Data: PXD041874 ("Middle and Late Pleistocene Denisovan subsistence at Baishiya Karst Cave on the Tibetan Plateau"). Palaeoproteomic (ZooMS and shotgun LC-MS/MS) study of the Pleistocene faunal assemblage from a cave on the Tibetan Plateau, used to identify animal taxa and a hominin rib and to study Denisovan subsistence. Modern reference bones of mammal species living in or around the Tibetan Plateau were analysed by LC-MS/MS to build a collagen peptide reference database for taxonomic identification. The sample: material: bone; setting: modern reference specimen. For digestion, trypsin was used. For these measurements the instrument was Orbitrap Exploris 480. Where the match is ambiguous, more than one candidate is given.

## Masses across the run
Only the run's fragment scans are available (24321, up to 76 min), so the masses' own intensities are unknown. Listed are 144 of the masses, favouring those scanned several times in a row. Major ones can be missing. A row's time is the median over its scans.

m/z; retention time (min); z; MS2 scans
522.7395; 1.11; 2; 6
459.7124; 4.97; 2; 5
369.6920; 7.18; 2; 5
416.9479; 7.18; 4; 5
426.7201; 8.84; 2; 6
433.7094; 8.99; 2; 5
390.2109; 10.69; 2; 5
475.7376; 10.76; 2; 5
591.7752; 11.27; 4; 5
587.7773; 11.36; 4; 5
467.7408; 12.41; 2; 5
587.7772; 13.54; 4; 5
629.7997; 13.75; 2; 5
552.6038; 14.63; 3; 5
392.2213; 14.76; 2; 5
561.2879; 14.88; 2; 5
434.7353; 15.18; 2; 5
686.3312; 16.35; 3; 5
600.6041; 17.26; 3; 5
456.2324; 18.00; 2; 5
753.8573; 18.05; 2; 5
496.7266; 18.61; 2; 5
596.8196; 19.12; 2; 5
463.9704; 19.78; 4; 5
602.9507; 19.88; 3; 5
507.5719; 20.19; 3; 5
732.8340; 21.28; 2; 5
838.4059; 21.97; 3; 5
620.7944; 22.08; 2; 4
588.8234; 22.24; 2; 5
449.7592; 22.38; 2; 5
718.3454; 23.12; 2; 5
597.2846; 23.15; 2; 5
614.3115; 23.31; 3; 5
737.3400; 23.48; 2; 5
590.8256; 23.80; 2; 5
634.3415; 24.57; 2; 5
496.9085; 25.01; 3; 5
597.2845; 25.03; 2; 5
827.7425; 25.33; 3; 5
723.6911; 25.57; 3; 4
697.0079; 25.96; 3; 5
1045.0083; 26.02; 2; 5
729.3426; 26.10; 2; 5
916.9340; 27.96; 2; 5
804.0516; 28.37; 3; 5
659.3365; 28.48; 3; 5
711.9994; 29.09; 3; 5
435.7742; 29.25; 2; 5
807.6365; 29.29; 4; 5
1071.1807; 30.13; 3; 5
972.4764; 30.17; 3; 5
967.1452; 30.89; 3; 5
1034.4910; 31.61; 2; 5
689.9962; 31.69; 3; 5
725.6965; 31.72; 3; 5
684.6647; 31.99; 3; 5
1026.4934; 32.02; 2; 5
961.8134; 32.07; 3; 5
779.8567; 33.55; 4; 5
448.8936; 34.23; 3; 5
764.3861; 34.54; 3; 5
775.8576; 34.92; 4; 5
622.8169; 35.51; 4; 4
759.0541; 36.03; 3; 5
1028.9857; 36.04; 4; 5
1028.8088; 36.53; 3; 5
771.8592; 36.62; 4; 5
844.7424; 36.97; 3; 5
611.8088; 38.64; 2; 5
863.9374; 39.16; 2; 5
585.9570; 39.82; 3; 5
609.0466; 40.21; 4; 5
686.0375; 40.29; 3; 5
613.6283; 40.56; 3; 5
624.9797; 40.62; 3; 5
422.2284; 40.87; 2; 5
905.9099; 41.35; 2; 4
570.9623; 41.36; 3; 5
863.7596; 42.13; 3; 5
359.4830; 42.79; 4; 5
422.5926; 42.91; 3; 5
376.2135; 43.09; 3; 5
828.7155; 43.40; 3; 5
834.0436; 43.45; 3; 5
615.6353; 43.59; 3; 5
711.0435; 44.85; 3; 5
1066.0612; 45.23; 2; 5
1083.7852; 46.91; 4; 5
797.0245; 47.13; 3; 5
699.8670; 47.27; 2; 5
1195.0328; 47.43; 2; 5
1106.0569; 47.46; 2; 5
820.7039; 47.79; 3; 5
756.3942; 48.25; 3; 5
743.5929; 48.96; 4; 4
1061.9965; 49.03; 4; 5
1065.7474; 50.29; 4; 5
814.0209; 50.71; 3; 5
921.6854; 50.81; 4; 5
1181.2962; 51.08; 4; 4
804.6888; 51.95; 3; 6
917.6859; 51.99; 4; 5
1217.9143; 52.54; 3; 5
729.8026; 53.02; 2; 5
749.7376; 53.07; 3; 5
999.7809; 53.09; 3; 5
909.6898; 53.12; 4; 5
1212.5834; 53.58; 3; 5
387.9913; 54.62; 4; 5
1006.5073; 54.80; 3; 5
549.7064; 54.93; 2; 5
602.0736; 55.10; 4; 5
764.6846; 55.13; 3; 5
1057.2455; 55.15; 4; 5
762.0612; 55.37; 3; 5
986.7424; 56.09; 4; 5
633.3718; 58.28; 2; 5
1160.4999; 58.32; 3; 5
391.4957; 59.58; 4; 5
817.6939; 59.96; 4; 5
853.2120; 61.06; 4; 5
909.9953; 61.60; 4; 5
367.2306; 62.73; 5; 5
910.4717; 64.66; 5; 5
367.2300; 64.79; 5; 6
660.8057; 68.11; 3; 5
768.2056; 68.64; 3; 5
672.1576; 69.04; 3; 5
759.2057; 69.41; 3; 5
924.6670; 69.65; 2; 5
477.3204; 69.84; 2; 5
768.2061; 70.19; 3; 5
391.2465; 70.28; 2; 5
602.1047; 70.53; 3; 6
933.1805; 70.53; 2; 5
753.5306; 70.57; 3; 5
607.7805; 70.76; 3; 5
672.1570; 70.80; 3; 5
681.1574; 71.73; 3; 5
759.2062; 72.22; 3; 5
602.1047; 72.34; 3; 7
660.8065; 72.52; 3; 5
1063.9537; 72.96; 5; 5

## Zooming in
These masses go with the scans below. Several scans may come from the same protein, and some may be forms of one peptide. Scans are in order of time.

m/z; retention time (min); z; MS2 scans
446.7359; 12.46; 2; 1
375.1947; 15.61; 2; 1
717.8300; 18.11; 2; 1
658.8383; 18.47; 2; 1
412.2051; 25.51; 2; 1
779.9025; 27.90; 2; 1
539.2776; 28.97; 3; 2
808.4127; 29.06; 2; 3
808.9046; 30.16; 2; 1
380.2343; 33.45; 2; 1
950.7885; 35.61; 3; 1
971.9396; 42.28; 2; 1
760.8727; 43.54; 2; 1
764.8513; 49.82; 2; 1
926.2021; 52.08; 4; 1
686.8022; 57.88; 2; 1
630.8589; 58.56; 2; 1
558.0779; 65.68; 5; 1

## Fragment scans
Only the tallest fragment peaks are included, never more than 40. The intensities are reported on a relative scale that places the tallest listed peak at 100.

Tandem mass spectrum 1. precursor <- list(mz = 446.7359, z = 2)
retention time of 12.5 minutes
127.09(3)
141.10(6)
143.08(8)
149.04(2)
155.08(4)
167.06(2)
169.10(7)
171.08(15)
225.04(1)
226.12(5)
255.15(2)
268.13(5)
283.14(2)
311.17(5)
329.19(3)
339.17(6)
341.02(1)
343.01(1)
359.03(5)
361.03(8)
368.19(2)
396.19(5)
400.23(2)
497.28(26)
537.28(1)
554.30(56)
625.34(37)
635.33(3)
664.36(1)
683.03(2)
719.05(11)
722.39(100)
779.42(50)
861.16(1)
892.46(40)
Proposed peptide: PGPSGPAGPR - 0.99
Protein: Collagen type I alpha 2 chain (COL1A2, A0A8C5ZGH8, Marmota marmota)
What each peak is: 554.30 is y6 | 892.46 is p | 497.28 is y5 | 339.17 is b4 | 226.12 is int(GPA) | 311.17 is a4 | 396.19 is b5 | 155.08 is b2 | 127.09 is a2 | 329.19 is y3 | 368.19 is a5 | 283.14 is int(GPAG) | 400.23 is y4 | 255.15 is y2-17 | 537.28 is y6-17

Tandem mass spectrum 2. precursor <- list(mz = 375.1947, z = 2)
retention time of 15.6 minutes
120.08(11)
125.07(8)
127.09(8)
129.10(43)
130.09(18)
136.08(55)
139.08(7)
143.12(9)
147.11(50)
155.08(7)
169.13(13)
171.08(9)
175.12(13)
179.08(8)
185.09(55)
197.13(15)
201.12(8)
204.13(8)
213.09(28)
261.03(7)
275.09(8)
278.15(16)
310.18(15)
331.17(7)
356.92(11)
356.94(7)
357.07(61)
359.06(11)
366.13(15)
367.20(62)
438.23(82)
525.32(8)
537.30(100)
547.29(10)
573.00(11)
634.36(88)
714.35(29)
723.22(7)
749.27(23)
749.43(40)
Proposed peptide: DPVAGYK - 0.99
Protein: Alpha-2-HS-glycoprotein (AHSG, P12763, Bos taurus), a common contaminant
What each peak is: 537.30 is y5 | 634.36 is y6 | 438.23 is y4 | 367.20 is y3 | 136.08 is immonium Y | 185.09 is a2 | 147.11 is y1 | 129.10 is y1-18 | 213.09 is b2 | 130.09 is y1-17 | 197.13 is int(PV) | 310.18 is y2 | 169.13 is int(PV-28)

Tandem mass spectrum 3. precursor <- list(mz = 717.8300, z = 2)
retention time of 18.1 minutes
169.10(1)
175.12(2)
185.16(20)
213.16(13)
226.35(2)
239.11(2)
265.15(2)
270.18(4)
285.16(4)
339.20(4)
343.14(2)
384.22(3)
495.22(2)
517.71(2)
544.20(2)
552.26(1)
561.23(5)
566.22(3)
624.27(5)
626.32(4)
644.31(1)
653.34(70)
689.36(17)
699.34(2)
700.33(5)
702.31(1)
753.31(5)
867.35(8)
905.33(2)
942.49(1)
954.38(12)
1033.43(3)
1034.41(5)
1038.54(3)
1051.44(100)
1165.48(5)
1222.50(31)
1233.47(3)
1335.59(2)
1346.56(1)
Proposed peptide: VLGNPSNEEM[Dioxidation]NAK - 0.85; alternatively something else - 0.15
Protein: Myosin light chain 1/3, skeletal muscle isoform (MYL1, A0A8C6E654, Moschus moschiferus)
What each peak is: 1051.44 is y9 | 1222.50 is y11 | 185.16 is a2 | 213.16 is b2 | 954.38 is y8 | 867.35 is y7 | 1034.41 is y9-17 | 624.27 is y5 | 1165.48 is y10 | 753.31 is y6 | 270.18 is b3 | 285.16 is int(LGN) | 384.22 is b4 | 1033.43 is y9-18 | 495.22 is y4 | 517.71 is y9-17^2 | 1335.59 is y12

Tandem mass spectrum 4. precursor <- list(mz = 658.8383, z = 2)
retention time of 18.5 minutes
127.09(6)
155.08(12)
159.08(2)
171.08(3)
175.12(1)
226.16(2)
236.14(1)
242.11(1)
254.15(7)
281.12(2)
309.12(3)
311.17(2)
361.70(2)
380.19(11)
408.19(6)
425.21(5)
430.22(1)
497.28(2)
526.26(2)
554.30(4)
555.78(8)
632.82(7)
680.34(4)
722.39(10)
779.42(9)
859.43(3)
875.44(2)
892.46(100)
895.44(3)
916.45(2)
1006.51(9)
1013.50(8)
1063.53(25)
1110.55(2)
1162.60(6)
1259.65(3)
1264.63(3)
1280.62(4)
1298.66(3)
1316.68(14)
Proposed peptide: GPVGNPGPSGPAGPR - 0.99
Protein: Collagen type I alpha 2 chain (COL1A2, A0A8C5ZGH8, Marmota marmota)
What each peak is: 892.46 is y10 | 1063.53 is y12 | 1316.68 is p | 155.08 is b2 | 1006.51 is y11 | 254.15 is b3 | 1162.60 is y13 | 127.09 is a2 | 408.19 is b5-17 | 425.21 is b5 | 554.30 is y6 | 1259.65 is y14 | 311.17 is b4 | 226.16 is a3 | 875.44 is y10-17 | 497.28 is y5 | 236.14 is b3-18 | 242.11 is int(GPS) | 175.12 is y1

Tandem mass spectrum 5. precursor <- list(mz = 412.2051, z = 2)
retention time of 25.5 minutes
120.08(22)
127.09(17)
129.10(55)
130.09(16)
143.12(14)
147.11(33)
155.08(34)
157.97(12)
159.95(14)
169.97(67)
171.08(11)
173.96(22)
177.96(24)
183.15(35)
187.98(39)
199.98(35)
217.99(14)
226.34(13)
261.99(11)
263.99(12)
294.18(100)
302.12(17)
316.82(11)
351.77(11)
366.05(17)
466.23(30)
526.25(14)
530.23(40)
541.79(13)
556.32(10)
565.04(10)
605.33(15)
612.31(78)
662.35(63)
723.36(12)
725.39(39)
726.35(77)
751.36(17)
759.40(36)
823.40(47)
Proposed peptide: PGM[Oxidation]LDFK - 0.98
Protein: Acyl-CoA-binding protein (A0A8C6D1I3, Moschus moschiferus)
What each peak is: 294.18 is y2 | 726.35 is y6 | 662.35 is y6-64 | 129.10 is y1-18 | 823.40 is p | 530.23 is b5 | 155.08 is b2 | 147.11 is y1 | 466.23 is b5-64 | 120.08 is immonium F | 302.12 is b3 | 127.09 is a2 | 130.09 is y1-17 | 605.33 is y5-64

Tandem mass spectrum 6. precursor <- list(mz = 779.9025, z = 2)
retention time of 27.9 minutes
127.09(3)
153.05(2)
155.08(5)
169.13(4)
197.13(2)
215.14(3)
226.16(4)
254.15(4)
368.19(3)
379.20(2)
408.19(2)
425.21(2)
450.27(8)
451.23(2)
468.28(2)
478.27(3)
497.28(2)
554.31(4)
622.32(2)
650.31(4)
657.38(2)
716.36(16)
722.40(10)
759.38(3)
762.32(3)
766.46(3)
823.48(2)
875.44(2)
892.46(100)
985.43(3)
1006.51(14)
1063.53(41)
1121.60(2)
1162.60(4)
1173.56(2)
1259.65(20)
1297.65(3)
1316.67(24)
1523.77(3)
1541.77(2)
Compared with scan 4, the neutral mass is about 242.13 Da heavier. Shared peaks include scan 4's y5, y6, y10, y11, y12, y13 and y14.
Proposed peptide: EIGPVGNPGPSGPAGPR - 0.99
Protein: Collagen type I alpha 2 chain (COL1A2, A0A8C5ZGH8, Marmota marmota)
What each peak is: 892.46 is y10 | 1063.53 is y12 | 1316.67 is y15 | 1259.65 is y14 | 1006.51 is y11 | 155.08 is int(GP) | 1162.60 is y13 | 650.31 is b7-17 | 169.13 is int(PV-28) | 254.15 is int(GPV) | 554.31 is y6 | 478.27 is b5-18 | 127.09 is int(GP-28) | 368.19 is int(PVGN) | 215.14 is a2 | 497.28 is y5 | 875.44 is y10-17 | 379.20 is b4-18 | 197.13 is int(PV)

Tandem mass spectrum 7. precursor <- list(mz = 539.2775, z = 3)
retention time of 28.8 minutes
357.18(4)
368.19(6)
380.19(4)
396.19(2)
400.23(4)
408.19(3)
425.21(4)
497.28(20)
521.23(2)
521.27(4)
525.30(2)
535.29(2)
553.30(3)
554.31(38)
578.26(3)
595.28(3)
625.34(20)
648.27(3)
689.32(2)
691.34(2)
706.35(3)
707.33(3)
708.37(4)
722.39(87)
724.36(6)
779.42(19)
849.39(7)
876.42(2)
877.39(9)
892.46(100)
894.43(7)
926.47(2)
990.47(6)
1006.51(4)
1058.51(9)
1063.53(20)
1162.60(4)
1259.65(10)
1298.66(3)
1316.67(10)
Compared with scan 6, this peptide measures about 57.02 Da heavier. The peaks in common include that scan's y5, y6, y10, y11, y12, y13, y14 and y15.
Proposed peptide: GEIGPVGNPGPSGPAGPR - 0.99
Protein: Collagen type I alpha 2 chain (COL1A2, A0A8C5ZGH8, Marmota marmota)
What each peak is: 892.46 is y10 | 554.31 is y6 | 497.28 is y5 | 1063.53 is y12 | 1259.65 is y14 | 1316.67 is y15 | 724.36 is b8 | 368.19 is int(PVGN) | 1006.51 is y11 | 400.23 is y4 | 1162.60 is y13 | 357.18 is b4 | 707.33 is b8-17 | 1298.66 is y15-18 | 706.35 is b8-18 | 553.30 is b6 | 396.19 is int(PGPSG) | 525.30 is a6 | 535.29 is b6-18

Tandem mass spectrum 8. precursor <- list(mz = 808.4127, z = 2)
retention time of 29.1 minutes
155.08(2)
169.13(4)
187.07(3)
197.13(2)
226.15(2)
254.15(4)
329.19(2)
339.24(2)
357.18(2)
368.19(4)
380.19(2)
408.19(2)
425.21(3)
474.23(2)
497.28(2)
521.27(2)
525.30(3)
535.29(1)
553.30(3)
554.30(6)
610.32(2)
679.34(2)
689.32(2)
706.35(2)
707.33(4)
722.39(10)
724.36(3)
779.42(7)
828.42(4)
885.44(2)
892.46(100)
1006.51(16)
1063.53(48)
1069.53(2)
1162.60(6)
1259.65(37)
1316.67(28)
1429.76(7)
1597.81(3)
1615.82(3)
The same neutral mass as scan 7, at another charge and at about the same time. Shared peaks include that scan's y5, y6, y10, y11, y12, y13, y14 and y15.
Proposed peptide: GEIGPVGNPGPSGPAGPR - 0.99
Protein: Collagen type I alpha 2 chain (COL1A2, A0A8C5ZGH8, Marmota marmota)
What each peak is: 892.46 is y10 | 1063.53 is y12 | 1259.65 is y14 | 1316.67 is y15 | 1006.51 is y11 | 1429.76 is y16 | 1162.60 is y13 | 554.30 is y6 | 169.13 is int(PV-28) | 707.33 is b8-17 | 368.19 is int(PVGN) | 254.15 is int(GPV) | 724.36 is b8 | 1615.82 is p | 553.30 is b6 | 525.30 is a6 | 187.07 is b2 | 357.18 is b4 | 497.28 is y5 | 155.08 is int(GP) | 706.35 is b8-18 | 610.32 is b7 | 329.19 is y3 | 197.13 is int(PV) | 535.29 is b6-18

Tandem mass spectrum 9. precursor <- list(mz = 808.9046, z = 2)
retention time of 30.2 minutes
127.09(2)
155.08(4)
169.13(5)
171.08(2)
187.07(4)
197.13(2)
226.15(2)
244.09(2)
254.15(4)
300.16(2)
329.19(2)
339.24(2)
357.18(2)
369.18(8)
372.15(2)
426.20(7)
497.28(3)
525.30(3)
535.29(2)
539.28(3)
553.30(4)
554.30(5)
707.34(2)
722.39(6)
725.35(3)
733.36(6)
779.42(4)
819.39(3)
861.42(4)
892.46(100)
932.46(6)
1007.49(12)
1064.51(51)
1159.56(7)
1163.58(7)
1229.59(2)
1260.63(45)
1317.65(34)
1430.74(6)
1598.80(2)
Relative to scan 8, the neutral mass is about 0.98 Da heavier. Shared peaks include scan 8's b2, b4, b6, y3, y5, y6 and y10. Shifted by that mass: that scan's b8 to 725.35, y11 to 1007.49, y12 to 1064.51, y13 to 1163.58, y14 to 1260.63.
Proposed peptide: GEIGPVGN[Deamidated]PGPSGPAGPR - 0.99
Protein: Collagen type I alpha 2 chain (COL1A2, A0A8C5ZGH8, Marmota marmota)
What each peak is: 892.46 is y10 | 1064.51 is y12 | 1260.63 is y14 | 1317.65 is y15 | 1007.49 is y11 | 369.18 is int(PVGN[Deamidated]) | 1163.58 is y13 | 1430.74 is y16 | 554.30 is y6 | 169.13 is int(PV-28) | 155.08 is int(GP) | 254.15 is int(GPV) | 187.07 is b2 | 553.30 is b6 | 525.30 is a6 | 725.35 is b8 | 497.28 is y5 | 707.34 is b8-18 | 197.13 is int(PV) | 127.09 is int(GP-28) | 357.18 is b4 | 329.19 is y3 | 300.16 is b3 | 535.29 is b6-18

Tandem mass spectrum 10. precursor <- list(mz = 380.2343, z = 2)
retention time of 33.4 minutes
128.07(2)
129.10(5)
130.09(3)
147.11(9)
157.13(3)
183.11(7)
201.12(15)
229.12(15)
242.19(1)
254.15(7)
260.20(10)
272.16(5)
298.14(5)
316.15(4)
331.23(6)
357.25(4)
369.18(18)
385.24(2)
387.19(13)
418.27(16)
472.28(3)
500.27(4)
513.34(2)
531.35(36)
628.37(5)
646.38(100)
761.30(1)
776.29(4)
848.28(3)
Proposed peptide: IDLSAIK - 0.99
Protein: Myosin light chain 1/3, skeletal muscle isoform (MYL1, A0A8C6E654, Moschus moschiferus)
What each peak is: 646.38 is y6 | 531.35 is y5 | 418.27 is y4 | 229.12 is b2 | 201.12 is a2 | 387.19 is int(DLSA) | 260.20 is y2 | 147.11 is y1 | 254.15 is int(LSA-18) | 331.23 is y3 | 272.16 is int(LSA) | 298.14 is int(DLS-18) | 628.37 is y6-18 | 129.10 is y1-18 | 500.27 is b5 | 316.15 is int(DLS) | 130.09 is y1-17 | 472.28 is a5 | 513.34 is y5-18 | 385.24 is int(LSAI) | 242.19 is y2-18

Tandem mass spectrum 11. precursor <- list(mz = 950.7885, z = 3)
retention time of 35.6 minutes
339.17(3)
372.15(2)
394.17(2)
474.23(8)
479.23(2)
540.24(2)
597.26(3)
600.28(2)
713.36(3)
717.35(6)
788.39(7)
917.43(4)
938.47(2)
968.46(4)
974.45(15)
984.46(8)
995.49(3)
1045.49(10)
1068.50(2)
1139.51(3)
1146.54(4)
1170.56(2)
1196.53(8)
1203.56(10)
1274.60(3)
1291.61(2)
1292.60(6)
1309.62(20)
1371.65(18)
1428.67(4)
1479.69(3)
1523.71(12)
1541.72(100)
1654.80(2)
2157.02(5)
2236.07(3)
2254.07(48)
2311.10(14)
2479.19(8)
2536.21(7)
Proposed peptide: GEQGPAGPP[Oxidation]GFQGLPGPSGTTGEVGKP[Oxidation]GER - 0.35; alternatively something else - 0.65
Protein: Collagen type I alpha 2 chain (COL1A2, A0A8C5ZGH8, Marmota marmota), if the peptide is right
What each peak is: 1309.62 is b14 | 1196.53 is b13 | 474.23 is y4 | 2479.19 is y26 | 1292.60 is b14-17 | 339.17 is int(AGPP[Oxidation]) | 1139.51 is b12 | 597.26 is b7 | 372.15 is b4 | 1291.61 is b14-18 | 600.28 is int(PP[Oxidation]GFQG) | 540.24 is b6

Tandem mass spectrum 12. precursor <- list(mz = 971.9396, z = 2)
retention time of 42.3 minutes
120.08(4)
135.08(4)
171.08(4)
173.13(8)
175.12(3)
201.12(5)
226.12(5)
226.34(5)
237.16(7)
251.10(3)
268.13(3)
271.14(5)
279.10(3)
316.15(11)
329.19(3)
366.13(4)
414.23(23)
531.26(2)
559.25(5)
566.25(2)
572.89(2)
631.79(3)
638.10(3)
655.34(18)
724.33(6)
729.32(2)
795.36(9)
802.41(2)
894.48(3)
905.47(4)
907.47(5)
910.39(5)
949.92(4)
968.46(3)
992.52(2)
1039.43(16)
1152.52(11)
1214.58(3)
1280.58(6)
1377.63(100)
Proposed peptide: SIDYSPQLEDAGSEEFR - 0.99
Protein: Basement membrane-specific heparan sulfate proteoglycan core protein (HSPG2, A0A8C6D9P1, Moschus moschiferus)
What each peak is: 1377.63 is y12 | 1039.43 is y9 | 1152.52 is y10 | 316.15 is b3 | 795.36 is y7 | 173.13 is a2 | 724.33 is y6 | 1280.58 is y11 | 910.39 is y8 | 226.12 is int(PQ) | 201.12 is b2 | 366.13 is int(DYS) | 120.08 is immonium F | 279.10 is int(DY) | 251.10 is int(YS) | 631.79 is y11-18^2 | 175.12 is y1 | 566.25 is b5

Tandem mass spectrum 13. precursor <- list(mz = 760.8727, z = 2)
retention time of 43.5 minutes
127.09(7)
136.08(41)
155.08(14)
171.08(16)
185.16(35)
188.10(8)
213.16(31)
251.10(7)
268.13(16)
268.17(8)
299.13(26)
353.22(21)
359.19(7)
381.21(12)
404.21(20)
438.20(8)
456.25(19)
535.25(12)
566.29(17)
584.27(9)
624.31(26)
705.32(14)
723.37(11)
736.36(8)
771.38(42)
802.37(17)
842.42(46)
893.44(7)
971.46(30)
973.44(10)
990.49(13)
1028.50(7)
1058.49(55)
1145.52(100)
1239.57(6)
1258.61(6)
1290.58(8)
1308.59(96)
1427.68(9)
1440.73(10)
Proposed peptide: VLYSSEAFSTNFR - 0.99
Protein: Serpin domain-containing protein (A0A8C6FK05, Moschus moschiferus)
What each peak is: 1145.52 is y10 | 1308.59 is y11 | 1058.49 is y9 | 842.42 is y7 | 771.38 is y6 | 136.08 is immonium Y | 185.16 is a2 | 213.16 is b2 | 971.46 is y8 | 624.31 is y5 | 1290.58 is y11-18 | 251.10 is int(YS)

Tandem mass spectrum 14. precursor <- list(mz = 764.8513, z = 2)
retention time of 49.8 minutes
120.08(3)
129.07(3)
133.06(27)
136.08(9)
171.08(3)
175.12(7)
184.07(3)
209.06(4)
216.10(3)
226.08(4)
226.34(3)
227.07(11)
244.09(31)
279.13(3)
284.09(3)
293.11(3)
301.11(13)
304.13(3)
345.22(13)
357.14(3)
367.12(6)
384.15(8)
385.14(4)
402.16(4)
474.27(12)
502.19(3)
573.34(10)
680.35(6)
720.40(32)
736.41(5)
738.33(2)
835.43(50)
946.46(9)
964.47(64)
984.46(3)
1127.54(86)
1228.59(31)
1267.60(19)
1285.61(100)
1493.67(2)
Proposed peptide: DQGTYEDFVEGLR - 0.99
Protein: Myosin light chain 1/3, skeletal muscle isoform (MYL1, A0A8C6E654, Moschus moschiferus)
What each peak is: 1285.61 is y11 | 1127.54 is y9 | 964.47 is y8 | 835.43 is y7 | 720.40 is y6 | 244.09 is b2 | 1228.59 is y10 | 1267.60 is y11-18 | 301.11 is b3 | 345.22 is y3 | 474.27 is y4 | 227.07 is b2-17 | 573.34 is y5 | 136.08 is immonium Y | 946.46 is y8-18 | 384.15 is b4-18 | 175.12 is y1 | 226.08 is b2-18 | 402.16 is b4 | 385.14 is b4-17 | 284.09 is b3-17 | 120.08 is immonium F | 216.10 is a2 | 293.11 is int(YE)

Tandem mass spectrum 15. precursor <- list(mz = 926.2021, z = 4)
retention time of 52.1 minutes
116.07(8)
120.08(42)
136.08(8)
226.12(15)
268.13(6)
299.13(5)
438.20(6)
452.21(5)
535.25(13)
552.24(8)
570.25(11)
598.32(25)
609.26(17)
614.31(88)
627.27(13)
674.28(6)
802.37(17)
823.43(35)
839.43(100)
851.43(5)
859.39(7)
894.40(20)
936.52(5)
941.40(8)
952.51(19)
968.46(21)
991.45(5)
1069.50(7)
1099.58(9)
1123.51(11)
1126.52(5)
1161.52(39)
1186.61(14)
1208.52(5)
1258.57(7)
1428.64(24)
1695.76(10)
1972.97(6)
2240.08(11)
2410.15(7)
Proposed peptide: no peptide assigned

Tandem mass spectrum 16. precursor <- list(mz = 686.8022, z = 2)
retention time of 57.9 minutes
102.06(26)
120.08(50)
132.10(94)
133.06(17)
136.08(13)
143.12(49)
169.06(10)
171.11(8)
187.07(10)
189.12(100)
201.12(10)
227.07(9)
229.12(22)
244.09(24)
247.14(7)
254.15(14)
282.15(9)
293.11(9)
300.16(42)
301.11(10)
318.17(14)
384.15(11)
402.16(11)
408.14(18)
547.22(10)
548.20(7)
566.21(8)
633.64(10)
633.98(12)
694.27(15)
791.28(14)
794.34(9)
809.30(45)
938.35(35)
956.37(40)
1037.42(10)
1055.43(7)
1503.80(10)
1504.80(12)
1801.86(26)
Relative to scan 14, this peptide measures about 156.10 Da lighter. Shared peaks include scan 14's b2, b3 and b4. Shifted by that mass: scan 14's y3 to 189.12 (y2 here), y4 to 318.17 (y3 here).
Proposed peptide: DQGTYEDFVEGL - 0.99
Protein: Myosin light chain 1/3, skeletal muscle isoform (MYL1, A0A8C6E654, Moschus moschiferus)
What each peak is: 189.12 is y2 | 132.10 is y1 | 120.08 is immonium F | 809.30 is b7 | 300.16 is y3-18 | 956.37 is b8 | 938.35 is b8-18 | 102.06 is immonium E | 244.09 is b2 | 229.12 is int(VE) | 408.14 is int(YED) | 694.27 is b6 | 318.17 is y3 | 791.28 is b7-18 | 136.08 is immonium Y | 402.16 is b4 | 384.15 is b4-18 | 169.06 is int(EG-18) | 301.11 is b3 | 1037.42 is b9-18 | 201.12 is int(VE-28) | 187.07 is int(EG) | 547.22 is b5-18 | 227.07 is b2-17 | 293.11 is int(YE) | 171.11 is y2-18 | 247.14 is int(FV) | 548.20 is b5-17 | 1055.43 is b9

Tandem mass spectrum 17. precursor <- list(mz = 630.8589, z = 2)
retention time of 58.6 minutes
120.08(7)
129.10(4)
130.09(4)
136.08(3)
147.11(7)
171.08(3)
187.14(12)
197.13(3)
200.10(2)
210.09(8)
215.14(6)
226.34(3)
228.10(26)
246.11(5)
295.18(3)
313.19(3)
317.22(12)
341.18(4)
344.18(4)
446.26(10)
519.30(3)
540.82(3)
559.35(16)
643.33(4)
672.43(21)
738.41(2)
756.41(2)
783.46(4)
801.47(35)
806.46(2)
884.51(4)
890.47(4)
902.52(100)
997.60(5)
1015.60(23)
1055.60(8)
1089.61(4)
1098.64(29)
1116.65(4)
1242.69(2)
Proposed peptide: GSTLTEILEGLK - 0.99
Protein: Serpin domain-containing protein (A0A8C6FK05, Moschus moschiferus)
What each peak is: 902.52 is y8 | 801.47 is y7 | 1098.64 is y10-18 | 228.10 is b3-18 | 1015.60 is y9 | 672.43 is y6 | 559.35 is y5 | 187.14 is int(TL-28) | 317.22 is y3 | 446.26 is y4 | 147.11 is y1 | 215.14 is int(TL) | 997.60 is y9-18 | 246.11 is b3 | 341.18 is b4-18 | 1116.65 is y10 | 783.46 is y7-18 | 344.18 is int(LTE) | 129.10 is y1-18 | 884.51 is y8-18 | 130.09 is y1-17 | 197.13 is int(TL-18)

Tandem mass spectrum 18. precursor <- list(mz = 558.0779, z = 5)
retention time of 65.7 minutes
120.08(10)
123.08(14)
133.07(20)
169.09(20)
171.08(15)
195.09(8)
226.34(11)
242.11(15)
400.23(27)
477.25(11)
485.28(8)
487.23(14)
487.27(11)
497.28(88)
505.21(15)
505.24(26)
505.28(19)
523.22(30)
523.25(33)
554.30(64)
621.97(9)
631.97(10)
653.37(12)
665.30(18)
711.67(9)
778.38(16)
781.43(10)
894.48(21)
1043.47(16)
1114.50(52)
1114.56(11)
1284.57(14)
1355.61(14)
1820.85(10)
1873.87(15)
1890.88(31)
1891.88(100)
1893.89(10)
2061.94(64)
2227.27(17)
Proposed peptide: GHN[Deamidated]GLQGLPGLAGQHGDQGSPGPVGPAGPR - 0.55; alternatively something else - 0.45
Protein: Collagen type I alpha 2 chain (COL1A2, A0A8C5ZGH8, Marmota marmota), if the peptide is right
What each peak is: 497.28 is y5 | 554.30 is y6 | 400.23 is y4 | 505.28 is int(PGPVGP) | 665.30 is b7 | 778.38 is b8 | 242.11 is int(GSP) | 653.37 is y7 | 487.27 is y11-18^2 | 195.09 is b2

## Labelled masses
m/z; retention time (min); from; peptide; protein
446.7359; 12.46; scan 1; PGPSGPAGPR; COL1A2
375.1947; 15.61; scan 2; DPVAGYK; AHSG of Bos taurus, a contaminant
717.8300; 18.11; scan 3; VLGNPSNEEM[Dioxidation]NAK; MYL1
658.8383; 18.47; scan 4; GPVGNPGPSGPAGPR; COL1A2
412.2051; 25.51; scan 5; PGM[Oxidation]LDFK; Acyl-CoA-binding protein (A0A8C6D1I3)
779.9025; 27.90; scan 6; EIGPVGNPGPSGPAGPR; COL1A2
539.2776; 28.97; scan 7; GEIGPVGNPGPSGPAGPR; COL1A2
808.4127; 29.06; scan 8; GEIGPVGNPGPSGPAGPR; COL1A2
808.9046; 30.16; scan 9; GEIGPVGN[Deamidated]PGPSGPAGPR; COL1A2
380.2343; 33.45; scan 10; IDLSAIK; MYL1
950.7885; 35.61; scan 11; GEQGPAGPP[Oxidation]GFQGLPGPSGTTGEVGKP[Oxidation]GER (only a guess); COL1A2, if the peptide is right
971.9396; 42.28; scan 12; SIDYSPQLEDAGSEEFR; HSPG2
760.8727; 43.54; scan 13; VLYSSEAFSTNFR; Serpin domain-containing protein (A0A8C6FK05)
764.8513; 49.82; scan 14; DQGTYEDFVEGLR; MYL1
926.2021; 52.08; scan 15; not assigned; -
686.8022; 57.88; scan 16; DQGTYEDFVEGL; MYL1
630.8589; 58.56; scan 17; GSTLTEILEGLK; Serpin domain-containing protein (A0A8C6FK05)
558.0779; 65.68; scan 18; GHN[Deamidated]GLQGLPGLAGQHGDQGSPGPVGPAGPR (uncertain); COL1A2, if the peptide is right

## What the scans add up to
- Scans 1, 4, 6, 7, 8 and 9: 4 peptides of Collagen type I alpha 2 chain (COL1A2, A0A8C5ZGH8, Marmota marmota). These scans cover residues 265-282 of its 1366 residues. Scans 11 and 18 may belong here too.
- Scans 3, 10, 14 and 16: 4 peptides of Myosin light chain 1/3, skeletal muscle isoform (MYL1, A0A8C6E654, Moschus moschiferus). These scans cover residues 34-40, 90-102 and 121-133 of its 190 residues.
- Scans 13 and 17: 2 peptides of Serpin domain-containing protein (A0A8C6FK05, Moschus moschiferus). These scans cover residues 89-100 and 155-167 of its 414 residues.